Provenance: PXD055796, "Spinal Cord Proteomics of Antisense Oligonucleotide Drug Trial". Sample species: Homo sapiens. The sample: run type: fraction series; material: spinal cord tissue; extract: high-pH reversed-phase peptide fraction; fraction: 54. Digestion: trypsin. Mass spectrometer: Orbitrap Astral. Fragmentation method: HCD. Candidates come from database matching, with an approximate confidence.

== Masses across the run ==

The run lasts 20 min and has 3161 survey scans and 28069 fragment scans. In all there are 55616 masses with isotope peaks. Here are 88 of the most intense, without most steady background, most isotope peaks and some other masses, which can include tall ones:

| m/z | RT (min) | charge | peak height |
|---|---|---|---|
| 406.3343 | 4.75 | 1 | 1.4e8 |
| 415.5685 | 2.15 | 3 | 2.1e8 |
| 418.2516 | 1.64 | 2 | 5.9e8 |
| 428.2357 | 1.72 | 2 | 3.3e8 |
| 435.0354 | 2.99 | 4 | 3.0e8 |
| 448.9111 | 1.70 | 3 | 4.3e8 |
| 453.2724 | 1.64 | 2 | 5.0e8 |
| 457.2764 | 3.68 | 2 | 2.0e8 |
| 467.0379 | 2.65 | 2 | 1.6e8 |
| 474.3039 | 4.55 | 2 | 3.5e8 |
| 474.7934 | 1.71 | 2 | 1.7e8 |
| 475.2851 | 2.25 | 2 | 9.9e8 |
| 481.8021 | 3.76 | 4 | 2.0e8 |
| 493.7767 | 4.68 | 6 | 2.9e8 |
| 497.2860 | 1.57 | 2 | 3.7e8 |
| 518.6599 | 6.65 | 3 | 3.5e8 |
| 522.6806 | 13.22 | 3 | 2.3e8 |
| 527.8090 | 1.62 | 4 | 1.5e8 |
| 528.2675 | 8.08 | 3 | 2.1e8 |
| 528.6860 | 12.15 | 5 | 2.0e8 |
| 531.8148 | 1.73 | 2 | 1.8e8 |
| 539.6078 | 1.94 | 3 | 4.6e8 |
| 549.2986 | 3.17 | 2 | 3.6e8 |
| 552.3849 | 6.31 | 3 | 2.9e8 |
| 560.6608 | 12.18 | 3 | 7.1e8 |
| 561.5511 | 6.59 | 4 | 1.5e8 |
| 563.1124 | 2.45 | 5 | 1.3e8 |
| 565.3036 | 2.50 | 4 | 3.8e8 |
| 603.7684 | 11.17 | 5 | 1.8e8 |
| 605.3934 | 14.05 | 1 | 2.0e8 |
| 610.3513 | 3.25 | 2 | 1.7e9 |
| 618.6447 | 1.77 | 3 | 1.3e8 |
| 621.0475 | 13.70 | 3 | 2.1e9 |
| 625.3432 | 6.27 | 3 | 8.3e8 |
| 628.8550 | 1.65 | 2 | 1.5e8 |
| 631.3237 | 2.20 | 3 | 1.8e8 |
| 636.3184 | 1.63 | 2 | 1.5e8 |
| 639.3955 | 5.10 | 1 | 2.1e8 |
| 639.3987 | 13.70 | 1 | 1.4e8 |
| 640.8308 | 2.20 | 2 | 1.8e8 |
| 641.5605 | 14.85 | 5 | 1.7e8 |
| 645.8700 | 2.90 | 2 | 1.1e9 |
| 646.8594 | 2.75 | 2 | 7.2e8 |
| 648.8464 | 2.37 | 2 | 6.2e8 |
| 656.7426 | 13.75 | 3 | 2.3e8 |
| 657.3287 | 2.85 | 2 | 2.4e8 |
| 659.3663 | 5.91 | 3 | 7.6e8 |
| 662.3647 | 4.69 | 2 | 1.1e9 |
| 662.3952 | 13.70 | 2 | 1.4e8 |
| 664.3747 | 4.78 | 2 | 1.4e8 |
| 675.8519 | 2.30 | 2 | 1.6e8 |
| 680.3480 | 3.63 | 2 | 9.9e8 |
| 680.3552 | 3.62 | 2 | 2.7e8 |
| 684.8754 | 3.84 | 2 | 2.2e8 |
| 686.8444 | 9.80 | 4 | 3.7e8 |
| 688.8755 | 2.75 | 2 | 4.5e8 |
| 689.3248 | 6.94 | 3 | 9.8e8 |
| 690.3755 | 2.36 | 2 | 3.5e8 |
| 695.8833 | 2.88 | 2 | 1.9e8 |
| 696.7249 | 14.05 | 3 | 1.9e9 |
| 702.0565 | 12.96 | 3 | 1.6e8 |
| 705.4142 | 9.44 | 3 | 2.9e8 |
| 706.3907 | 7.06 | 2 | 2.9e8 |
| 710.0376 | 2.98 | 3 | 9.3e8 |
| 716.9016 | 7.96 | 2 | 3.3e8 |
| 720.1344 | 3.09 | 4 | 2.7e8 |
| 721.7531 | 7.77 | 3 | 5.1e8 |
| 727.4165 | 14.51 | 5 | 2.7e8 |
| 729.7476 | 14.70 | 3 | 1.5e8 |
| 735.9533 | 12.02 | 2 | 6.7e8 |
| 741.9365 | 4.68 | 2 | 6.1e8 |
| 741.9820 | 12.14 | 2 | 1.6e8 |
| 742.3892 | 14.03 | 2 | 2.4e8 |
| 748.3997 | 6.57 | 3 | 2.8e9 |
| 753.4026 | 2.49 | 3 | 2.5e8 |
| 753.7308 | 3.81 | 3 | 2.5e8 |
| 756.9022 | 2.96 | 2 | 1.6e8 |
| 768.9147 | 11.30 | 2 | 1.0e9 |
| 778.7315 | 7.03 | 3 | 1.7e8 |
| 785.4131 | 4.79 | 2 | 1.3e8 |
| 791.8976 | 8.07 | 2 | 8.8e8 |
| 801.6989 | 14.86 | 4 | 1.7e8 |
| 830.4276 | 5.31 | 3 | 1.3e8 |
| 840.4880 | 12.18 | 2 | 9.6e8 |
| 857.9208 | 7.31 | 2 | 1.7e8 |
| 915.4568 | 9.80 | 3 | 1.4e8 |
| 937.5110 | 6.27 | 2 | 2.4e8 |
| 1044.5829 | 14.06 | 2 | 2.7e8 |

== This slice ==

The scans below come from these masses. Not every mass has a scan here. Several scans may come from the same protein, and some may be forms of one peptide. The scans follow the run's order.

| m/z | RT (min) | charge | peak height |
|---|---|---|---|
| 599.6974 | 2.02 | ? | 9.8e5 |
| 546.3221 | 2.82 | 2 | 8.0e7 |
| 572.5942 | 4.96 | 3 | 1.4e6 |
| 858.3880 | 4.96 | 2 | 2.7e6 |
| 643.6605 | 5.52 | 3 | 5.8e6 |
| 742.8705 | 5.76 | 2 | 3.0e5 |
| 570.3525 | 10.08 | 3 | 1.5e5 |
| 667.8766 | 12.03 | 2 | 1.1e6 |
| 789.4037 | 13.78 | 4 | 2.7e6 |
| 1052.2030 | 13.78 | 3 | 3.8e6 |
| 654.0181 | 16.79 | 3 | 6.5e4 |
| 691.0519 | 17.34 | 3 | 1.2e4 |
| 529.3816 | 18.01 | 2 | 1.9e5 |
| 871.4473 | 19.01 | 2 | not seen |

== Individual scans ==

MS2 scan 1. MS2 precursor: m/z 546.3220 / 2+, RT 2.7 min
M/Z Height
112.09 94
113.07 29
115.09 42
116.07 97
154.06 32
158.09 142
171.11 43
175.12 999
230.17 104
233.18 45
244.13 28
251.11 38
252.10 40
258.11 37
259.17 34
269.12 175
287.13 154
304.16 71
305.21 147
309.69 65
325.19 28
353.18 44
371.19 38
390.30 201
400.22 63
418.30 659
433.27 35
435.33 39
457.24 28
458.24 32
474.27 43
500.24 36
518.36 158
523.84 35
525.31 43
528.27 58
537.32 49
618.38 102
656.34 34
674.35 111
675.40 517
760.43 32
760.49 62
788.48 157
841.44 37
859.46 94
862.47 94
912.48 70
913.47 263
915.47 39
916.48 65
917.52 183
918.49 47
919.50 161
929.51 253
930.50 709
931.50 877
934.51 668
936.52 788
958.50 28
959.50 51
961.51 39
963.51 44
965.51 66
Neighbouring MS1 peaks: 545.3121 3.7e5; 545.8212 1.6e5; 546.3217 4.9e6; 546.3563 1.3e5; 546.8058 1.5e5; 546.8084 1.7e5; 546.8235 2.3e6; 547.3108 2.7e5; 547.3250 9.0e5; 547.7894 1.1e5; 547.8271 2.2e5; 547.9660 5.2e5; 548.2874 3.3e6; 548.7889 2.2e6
Peak identities: 175.12 -> y(1), 304.16 -> y(2), 474.27 -> y(4), 674.35 -> y(6), 418.30 -> b(1), 618.38 -> b(3), 675.40 -> b(4), 788.48 -> b(5), 917.52 -> b(6), 158.09 -> y(1)-NH3, 287.13 -> y(2)-NH3, 400.22 -> y(3)-NH3, 457.24 -> y(4)-NH3, 528.27 -> y(5)-NH3, 656.34 -> y(6)-H2O, 390.30 -> a(1), 760.49 -> a(5), 537.32 -> parent-H2O²⁺, 258.11 -> EAG internal, 371.19 -> EAGI internal, 112.09 -> Imm-R-NH3, 305.21 -> tag ion
Match: [TMTpro]-IEAGIER - moderate
Source protein: Guanine nucleotide-binding protein G(I)/G(S)/G(O) subunit gamma-7 (GNG7, O60262), if the peptide is right

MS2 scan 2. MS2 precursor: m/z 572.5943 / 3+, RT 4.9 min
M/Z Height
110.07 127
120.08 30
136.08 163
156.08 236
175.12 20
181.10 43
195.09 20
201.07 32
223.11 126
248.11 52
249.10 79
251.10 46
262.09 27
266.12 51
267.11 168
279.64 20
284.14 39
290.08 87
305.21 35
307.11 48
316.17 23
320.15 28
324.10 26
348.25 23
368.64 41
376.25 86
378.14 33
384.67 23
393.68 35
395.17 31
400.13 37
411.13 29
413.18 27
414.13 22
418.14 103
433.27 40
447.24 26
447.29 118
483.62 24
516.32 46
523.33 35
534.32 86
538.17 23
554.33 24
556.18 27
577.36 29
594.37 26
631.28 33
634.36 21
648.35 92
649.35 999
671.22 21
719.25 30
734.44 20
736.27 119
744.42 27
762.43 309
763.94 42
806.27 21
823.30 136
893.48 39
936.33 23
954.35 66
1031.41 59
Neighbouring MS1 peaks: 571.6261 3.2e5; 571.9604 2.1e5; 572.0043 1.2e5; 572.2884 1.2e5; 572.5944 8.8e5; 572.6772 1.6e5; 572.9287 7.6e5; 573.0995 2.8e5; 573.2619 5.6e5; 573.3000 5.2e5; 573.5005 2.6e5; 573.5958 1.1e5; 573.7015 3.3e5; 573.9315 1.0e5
Peak identities: 156.08 -> y(1), 284.14 -> y(2), 413.18 -> y(3), 736.27 -> y(5), 368.64 -> y(5)²⁺, 823.30 -> y(6), 954.35 -> y(7), 376.25 -> b(1), 447.29 -> b(2), 534.32 -> b(3), 649.35 -> b(4), 762.43 -> b(5), 266.12 -> y(2)-H2O, 267.11 -> y(2)-NH3, 395.17 -> y(3)-H2O, 556.18 -> y(4)-NH3, 719.25 -> y(5)-NH3, 806.27 -> y(6)-NH3, 936.33 -> y(7)-H2O, 744.42 -> b(5)-H2O, 348.25 -> a(1), 734.44 -> a(5), 223.11 -> SY-CO internal, 251.10 -> SY internal, 262.09 -> C[Carbamidomethyl]E-CO internal, 290.08 -> C[Carbamidomethyl]E internal, 324.10 -> YC[Carbamidomethyl] internal, 400.13 -> C[Carbamidomethyl]EQ-H2O internal, 411.13 -> SYC[Carbamidomethyl] internal, 418.14 -> C[Carbamidomethyl]EQ internal, 110.07 -> Imm-H, 136.08 -> Imm-Y, 305.21 -> tag ion
Match: [TMTpro]-AASDLMSYC[Carbamidomethyl]EQH - very strong
Source protein: Guanine nucleotide-binding protein G(I)/G(S)/G(O) subunit gamma-7 (GNG7, O60262)

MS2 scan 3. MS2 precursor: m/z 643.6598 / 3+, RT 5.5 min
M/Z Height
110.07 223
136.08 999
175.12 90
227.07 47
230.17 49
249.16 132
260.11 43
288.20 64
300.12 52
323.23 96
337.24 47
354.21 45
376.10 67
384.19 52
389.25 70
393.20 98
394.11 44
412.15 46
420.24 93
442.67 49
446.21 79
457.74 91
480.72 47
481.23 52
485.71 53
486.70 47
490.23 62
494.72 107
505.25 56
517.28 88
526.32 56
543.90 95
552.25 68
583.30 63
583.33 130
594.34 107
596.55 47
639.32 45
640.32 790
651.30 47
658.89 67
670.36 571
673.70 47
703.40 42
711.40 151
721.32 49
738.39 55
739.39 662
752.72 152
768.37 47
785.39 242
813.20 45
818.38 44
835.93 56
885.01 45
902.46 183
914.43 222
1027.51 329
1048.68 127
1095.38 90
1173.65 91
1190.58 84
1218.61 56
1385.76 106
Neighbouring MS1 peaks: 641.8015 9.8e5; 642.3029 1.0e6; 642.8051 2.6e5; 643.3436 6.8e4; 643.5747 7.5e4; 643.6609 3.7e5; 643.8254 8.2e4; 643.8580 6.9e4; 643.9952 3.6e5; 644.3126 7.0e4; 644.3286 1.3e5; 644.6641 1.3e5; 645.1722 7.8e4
Peak identities: 175.12 -> y(1), 288.20 -> y(2), 389.25 -> y(3), 583.33 -> y(5), 670.36 -> y(6), 785.39 -> y(7), 393.20 -> y(7)²⁺, 914.43 -> y(8), 1027.51 -> y(9), 1190.58 -> y(10), 420.24 -> b(1), 583.30 -> b(2), 640.32 -> b(3), 739.39 -> b(4), 768.37 -> y(7)-NH3, 384.19 -> y(7)-H2O²⁺, 505.25 -> y(9)-H2O²⁺, 711.40 -> a(4), 110.07 -> Imm-H, 136.08 -> Imm-Y
Match: [TMTpro]-DYGVYLEDSGHTLR - very strong
Source protein: Peroxiredoxin-4 (PRDX4, Q13162)

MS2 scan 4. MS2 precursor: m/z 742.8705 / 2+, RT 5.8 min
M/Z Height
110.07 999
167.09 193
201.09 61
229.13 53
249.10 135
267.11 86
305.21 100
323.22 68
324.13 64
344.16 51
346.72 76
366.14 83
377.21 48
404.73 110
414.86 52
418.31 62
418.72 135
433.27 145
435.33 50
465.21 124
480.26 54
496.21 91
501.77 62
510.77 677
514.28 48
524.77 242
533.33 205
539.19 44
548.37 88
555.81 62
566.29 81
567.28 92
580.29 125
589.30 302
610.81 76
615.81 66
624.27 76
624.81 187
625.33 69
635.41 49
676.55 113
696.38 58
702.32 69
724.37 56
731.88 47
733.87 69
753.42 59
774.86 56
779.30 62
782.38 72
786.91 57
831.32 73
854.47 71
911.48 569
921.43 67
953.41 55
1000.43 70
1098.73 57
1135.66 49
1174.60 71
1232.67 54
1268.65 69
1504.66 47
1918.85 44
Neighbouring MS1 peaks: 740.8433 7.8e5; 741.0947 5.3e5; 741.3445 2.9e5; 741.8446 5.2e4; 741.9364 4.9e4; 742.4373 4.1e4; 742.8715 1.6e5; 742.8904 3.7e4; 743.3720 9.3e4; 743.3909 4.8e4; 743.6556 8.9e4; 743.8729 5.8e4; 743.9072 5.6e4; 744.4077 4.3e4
Peak identities: 418.31 -> b(1), 533.33 -> b(2), 696.38 -> b(3), 753.42 -> b(4), 854.47 -> b(5), 911.48 -> b(6), 524.77 -> b(7)²⁺, 589.30 -> b(8)²⁺, 624.81 -> b(9)²⁺, 580.29 -> b(8)-H2O²⁺, 615.81 -> b(9)-H2O²⁺, 733.87 -> parent-H2O²⁺, 201.09 -> EA internal, 249.10 -> HE-H2O internal, 267.11 -> HE internal, 324.13 -> GHE internal, 110.07 -> Imm-H, 305.21 -> tag ion
Match: [TMTpro]-IDYGTGHEAAF - very strong
Source protein: Serine/threonine-protein phosphatase 2A activator (PTPA, Q15257)

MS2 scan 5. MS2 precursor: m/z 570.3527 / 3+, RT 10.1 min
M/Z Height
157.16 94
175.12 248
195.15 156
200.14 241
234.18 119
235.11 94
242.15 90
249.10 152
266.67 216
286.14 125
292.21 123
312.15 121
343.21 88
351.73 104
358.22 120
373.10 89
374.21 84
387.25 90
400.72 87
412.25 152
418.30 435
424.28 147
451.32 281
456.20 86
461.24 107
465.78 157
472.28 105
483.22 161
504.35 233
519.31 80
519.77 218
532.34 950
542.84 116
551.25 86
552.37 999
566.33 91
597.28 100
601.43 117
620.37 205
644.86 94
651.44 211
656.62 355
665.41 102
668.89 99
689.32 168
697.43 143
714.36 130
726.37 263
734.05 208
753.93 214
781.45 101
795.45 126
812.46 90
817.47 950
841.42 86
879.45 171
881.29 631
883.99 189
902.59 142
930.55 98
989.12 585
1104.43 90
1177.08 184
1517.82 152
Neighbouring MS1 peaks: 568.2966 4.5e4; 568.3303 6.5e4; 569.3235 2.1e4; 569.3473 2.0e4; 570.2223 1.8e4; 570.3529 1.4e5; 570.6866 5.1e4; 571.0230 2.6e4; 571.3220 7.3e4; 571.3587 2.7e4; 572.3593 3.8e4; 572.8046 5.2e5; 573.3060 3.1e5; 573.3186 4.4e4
Peak identities: 451.32 -> y(1), 552.37 -> y(2), 651.44 -> y(3), 418.30 -> b(1), 532.34 -> b(2), 817.47 -> b(5), 930.55 -> b(6), 286.14 -> IGD internal
Match: [TMTpro]-LNIGDLQVTK[TMTpro] - very strong
Source protein: 26S proteasome non-ATPase regulatory subunit 13 (PSMD13, Q9UNM6)

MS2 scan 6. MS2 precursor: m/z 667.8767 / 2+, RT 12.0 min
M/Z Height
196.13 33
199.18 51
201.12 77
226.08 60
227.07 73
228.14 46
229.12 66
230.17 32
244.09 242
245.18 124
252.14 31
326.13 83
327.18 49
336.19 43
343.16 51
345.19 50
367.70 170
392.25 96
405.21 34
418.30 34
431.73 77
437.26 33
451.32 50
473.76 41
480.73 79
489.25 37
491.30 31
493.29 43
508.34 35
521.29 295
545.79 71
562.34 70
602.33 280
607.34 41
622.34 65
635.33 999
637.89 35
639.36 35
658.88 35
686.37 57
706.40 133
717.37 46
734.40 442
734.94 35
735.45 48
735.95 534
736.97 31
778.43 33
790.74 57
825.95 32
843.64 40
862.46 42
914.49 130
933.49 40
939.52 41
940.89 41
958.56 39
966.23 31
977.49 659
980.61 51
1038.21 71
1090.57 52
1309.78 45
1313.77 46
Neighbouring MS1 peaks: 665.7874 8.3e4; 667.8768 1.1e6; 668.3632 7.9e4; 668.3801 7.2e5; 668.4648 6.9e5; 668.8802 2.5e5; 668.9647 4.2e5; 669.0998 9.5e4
Peak identities: 245.18 -> y(2), 392.25 -> b(1), 521.29 -> b(2), 635.33 -> b(3), 734.40 -> b(4), 862.46 -> b(5), 977.49 -> b(6), 1090.57 -> b(7), 717.37 -> b(4)-NH3, 493.29 -> a(2), 607.34 -> a(3), 706.40 -> a(4), 658.88 -> parent-H2O²⁺, 201.12 -> DL-CO internal, 226.08 -> EN-H2O internal, 228.14 -> VQ internal, 229.12 -> DL internal, 244.09 -> EN internal, 343.16 -> ENV internal
Match: [TMTpro]-SENVQDLLL - very strong
Source protein: Heat shock cognate 71 kDa protein (HSPA8, P11142) (or a close relative)

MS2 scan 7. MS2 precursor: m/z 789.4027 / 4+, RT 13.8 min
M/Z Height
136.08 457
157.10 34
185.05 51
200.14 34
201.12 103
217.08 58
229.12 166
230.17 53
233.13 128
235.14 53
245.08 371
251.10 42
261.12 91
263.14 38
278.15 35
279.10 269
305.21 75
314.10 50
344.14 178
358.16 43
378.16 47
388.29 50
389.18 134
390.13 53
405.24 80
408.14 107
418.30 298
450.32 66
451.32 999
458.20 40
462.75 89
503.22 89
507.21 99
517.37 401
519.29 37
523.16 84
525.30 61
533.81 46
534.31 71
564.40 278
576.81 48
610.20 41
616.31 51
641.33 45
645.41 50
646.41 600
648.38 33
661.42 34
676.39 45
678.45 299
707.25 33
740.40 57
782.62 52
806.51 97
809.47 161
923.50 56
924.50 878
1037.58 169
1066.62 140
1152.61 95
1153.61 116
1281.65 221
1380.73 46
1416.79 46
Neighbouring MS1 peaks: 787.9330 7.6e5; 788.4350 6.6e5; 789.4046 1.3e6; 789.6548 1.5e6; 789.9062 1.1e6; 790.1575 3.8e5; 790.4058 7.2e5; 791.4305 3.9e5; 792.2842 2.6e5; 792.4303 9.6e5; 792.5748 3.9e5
Peak identities: 451.32 -> y(1), 564.40 -> y(2), 678.45 -> y(3), 806.51 -> y(4), 1066.62 -> y(6), 533.81 -> y(6)²⁺, 418.30 -> b(1), 517.37 -> b(2), 646.41 -> b(3), 809.47 -> b(4), 924.50 -> b(5), 1037.58 -> b(6), 1152.61 -> b(7), 1281.65 -> b(8), 1380.73 -> b(9), 661.42 -> y(3)-NH3, 525.30 -> y(6)-NH3²⁺, 201.12 -> VE-CO internal, 217.08 -> DE-CO internal, 229.12 -> VE internal, 233.13 -> PY-CO internal, 235.14 -> VY-CO internal, 245.08 -> DE internal, 251.10 -> YD-CO internal, 261.12 -> PY internal, 263.14 -> VY internal, 279.10 -> YD internal, 344.14 -> DID internal, 358.16 -> IDE internal, 378.16 -> VYD internal, 389.18 -> PYQ internal, 390.13 -> EYD-H2O internal, 408.14 -> EYD internal, 503.22 -> PYQN internal, 507.21 -> VEYD internal, 523.16 -> YDED internal, 616.31 -> PYQNI internal, 136.08 -> Imm-Y, 305.21 -> tag ion, 1153.61 -> b(7) 13C
Match: [TMTpro]-LVEYDIDEVVYDEDSPYQNIK[TMTpro] - very strong
Source protein: Spermine synthase (SMS, P52788)

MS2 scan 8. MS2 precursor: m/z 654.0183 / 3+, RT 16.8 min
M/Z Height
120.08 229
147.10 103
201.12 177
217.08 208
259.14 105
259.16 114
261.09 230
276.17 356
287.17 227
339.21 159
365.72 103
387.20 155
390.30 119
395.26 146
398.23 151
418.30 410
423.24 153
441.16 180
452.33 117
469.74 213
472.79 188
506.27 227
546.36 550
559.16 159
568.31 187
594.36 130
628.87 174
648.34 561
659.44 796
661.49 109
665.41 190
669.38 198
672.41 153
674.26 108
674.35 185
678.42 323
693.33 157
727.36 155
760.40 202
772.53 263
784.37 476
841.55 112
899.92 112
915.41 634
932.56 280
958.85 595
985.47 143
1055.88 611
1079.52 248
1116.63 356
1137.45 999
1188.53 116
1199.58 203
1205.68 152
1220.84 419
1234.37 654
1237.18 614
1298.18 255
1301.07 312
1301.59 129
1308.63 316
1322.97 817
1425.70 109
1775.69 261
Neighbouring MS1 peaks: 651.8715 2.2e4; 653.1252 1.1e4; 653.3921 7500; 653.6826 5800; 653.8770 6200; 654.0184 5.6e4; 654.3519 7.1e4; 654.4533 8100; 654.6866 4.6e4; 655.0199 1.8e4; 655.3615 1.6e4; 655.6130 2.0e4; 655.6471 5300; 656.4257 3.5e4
Peak identities: 276.17 -> y(2), 423.24 -> y(3), 784.37 -> y(6), 915.41 -> y(7), 1188.53 -> y(9), 1301.59 -> y(10), 418.30 -> b(1), 546.36 -> b(2), 659.44 -> b(3), 772.53 -> b(4), 932.56 -> b(5), 259.14 -> y(2)-NH3, 506.27 -> y(4)-H2O, 390.30 -> a(1), 648.34 -> parent-NH3³⁺, 387.20 -> LLC[Carbamidomethyl] internal, 120.08 -> Imm-F
Match: [TMTpro]-IQLLC[Carbamidomethyl]LMEMTFTR - very strong
Source protein: 26S proteasome non-ATPase regulatory subunit 13 (PSMD13, Q9UNM6)

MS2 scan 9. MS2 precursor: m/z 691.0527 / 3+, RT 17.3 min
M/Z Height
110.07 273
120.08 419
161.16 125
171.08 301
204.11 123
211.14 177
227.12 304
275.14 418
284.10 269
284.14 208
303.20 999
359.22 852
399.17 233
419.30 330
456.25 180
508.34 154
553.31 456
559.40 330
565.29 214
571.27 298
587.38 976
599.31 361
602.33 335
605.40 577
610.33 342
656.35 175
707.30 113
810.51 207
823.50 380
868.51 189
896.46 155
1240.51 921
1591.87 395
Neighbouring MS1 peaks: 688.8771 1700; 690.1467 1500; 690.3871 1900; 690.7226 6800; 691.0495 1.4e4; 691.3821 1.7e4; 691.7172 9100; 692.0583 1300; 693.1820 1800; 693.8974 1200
Peak identities: no assignments
Match: not identified

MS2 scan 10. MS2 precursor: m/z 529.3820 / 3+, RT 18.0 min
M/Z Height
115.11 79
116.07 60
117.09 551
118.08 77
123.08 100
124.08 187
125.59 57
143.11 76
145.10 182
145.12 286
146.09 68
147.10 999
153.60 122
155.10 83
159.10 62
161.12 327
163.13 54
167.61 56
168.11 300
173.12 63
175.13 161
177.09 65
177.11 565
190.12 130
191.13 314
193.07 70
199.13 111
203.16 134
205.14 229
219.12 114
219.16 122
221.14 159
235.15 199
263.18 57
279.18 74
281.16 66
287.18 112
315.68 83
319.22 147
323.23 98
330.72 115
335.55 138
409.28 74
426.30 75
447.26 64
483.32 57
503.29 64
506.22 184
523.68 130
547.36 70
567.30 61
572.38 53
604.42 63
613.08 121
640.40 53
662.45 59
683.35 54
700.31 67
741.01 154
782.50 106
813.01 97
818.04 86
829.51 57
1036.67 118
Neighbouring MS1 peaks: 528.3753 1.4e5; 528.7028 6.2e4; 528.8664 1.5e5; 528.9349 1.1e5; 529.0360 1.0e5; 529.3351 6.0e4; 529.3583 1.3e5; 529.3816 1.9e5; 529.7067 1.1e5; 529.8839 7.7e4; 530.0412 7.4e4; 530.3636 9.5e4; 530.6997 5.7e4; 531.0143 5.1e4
Peak identities: no assignments
Match: unassigned

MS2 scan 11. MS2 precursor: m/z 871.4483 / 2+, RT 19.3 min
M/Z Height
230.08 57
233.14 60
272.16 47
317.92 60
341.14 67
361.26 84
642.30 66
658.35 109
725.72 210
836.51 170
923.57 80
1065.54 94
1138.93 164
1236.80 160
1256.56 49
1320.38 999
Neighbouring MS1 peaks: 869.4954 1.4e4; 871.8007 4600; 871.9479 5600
Peak identities: no assignments
Match: none found

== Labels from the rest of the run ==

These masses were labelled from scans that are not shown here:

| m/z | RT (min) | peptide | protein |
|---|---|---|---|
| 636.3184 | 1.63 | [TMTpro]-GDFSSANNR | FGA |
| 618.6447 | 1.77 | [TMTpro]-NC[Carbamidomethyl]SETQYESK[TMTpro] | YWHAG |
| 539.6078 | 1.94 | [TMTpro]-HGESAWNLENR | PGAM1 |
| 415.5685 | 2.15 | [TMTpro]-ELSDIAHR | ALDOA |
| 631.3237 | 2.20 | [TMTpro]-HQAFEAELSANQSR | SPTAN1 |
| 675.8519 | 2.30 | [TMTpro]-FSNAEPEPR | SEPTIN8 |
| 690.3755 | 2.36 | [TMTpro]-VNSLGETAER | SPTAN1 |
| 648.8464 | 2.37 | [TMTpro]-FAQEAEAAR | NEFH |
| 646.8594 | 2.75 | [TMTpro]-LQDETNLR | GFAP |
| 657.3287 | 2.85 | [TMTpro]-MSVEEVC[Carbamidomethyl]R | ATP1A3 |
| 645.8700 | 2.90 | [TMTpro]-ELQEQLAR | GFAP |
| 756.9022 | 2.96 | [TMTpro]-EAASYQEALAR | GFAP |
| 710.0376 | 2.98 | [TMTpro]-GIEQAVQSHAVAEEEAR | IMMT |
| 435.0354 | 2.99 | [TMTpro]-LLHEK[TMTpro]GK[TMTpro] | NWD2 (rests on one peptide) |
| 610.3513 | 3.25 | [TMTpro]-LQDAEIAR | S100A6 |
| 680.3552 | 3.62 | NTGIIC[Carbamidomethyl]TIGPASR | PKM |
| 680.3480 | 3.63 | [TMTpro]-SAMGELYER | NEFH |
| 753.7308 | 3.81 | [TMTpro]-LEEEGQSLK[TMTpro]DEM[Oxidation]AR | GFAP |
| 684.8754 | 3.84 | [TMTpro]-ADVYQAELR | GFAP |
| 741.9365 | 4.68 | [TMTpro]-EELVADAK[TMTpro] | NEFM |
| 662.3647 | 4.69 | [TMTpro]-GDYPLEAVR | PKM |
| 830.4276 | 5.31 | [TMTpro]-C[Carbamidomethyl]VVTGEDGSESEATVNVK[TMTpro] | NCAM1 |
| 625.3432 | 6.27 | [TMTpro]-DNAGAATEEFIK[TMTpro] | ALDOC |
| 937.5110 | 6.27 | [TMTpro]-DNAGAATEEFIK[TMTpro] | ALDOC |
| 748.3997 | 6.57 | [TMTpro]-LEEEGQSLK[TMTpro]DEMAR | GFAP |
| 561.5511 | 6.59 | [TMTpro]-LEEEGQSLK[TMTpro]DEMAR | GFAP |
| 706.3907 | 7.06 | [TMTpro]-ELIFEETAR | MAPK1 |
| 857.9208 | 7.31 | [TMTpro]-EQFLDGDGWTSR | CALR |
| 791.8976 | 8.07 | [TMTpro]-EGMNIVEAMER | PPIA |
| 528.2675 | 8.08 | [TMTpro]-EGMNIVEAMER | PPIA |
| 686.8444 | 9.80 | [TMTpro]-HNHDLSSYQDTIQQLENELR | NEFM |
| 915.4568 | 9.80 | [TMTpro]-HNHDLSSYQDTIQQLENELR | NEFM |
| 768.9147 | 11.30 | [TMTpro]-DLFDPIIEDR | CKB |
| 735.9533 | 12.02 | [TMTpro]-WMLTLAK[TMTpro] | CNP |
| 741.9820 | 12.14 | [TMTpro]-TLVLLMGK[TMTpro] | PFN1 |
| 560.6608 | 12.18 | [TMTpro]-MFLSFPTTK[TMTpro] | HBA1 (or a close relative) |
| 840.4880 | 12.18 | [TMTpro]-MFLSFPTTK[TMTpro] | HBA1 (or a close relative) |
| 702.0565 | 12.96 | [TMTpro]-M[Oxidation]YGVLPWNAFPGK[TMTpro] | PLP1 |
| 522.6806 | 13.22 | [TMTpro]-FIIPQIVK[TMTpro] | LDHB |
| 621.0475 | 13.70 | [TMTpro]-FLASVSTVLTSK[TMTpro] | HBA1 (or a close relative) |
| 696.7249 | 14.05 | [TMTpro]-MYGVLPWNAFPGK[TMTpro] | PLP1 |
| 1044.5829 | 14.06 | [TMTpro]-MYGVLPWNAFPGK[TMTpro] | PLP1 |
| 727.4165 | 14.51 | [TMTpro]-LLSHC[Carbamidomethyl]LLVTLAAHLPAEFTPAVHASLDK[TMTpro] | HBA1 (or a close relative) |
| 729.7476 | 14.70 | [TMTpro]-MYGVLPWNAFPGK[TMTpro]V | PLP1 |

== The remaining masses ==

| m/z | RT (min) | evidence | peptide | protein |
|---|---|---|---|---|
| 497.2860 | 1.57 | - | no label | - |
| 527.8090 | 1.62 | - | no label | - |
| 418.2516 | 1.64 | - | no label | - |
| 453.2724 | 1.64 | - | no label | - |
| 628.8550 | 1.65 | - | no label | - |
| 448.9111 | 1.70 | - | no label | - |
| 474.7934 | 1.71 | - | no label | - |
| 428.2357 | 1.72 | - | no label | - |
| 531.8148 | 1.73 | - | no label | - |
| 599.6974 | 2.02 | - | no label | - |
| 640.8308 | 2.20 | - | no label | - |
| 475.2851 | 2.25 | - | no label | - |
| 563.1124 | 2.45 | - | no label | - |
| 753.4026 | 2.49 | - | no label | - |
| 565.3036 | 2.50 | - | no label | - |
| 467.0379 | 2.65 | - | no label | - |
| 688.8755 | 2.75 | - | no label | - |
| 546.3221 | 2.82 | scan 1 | [TMTpro]-IEAGIER (uncertain) | GNG7, if the peptide is right |
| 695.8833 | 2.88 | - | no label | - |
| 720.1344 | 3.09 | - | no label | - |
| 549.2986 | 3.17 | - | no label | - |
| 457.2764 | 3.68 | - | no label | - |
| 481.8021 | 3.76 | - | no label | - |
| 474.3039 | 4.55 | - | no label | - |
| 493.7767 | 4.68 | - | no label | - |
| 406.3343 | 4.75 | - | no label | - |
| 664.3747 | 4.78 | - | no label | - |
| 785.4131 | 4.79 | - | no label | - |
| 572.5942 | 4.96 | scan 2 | [TMTpro]-AASDLMSYC[Carbamidomethyl]EQH | GNG7 |
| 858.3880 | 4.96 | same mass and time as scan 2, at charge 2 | [TMTpro]-AASDLMSYC[Carbamidomethyl]EQH | GNG7 |
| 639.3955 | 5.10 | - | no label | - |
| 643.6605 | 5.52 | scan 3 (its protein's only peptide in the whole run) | [TMTpro]-DYGVYLEDSGHTLR | PRDX4 (rests on one peptide) |
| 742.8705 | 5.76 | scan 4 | [TMTpro]-IDYGTGHEAAF | PTPA |
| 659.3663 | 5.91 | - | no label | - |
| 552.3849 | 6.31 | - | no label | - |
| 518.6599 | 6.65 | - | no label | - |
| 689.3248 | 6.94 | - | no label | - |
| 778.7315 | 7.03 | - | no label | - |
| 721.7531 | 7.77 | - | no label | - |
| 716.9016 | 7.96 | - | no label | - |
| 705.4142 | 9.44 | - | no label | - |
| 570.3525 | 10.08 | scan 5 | [TMTpro]-LNIGDLQVTK[TMTpro] | PSMD13 |
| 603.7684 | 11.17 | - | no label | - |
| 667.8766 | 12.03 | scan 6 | [TMTpro]-SENVQDLLL | HSPA8 (or a close relative) |
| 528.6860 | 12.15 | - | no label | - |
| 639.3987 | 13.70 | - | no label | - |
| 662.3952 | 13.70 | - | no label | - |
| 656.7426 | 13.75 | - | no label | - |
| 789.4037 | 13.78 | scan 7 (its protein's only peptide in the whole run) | [TMTpro]-LVEYDIDEVVYDEDSPYQNIK[TMTpro] | SMS (rests on one peptide) |
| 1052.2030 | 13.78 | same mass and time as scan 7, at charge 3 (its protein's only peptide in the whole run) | [TMTpro]-LVEYDIDEVVYDEDSPYQNIK[TMTpro] | SMS (rests on one peptide) |
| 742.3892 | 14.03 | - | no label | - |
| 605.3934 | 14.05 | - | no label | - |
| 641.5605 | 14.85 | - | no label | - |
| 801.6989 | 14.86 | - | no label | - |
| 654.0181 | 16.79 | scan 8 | [TMTpro]-IQLLC[Carbamidomethyl]LMEMTFTR | PSMD13 |
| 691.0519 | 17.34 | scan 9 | no label | - |
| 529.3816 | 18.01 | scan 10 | no label | - |
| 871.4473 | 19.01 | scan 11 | no label | - |

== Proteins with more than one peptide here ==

- Scans 5 and 8: 2 peptides of 26S proteasome non-ATPase regulatory subunit 13 (PSMD13, Q9UNM6). These scans cover residues 123-132 and 272-284 of its 376 residues.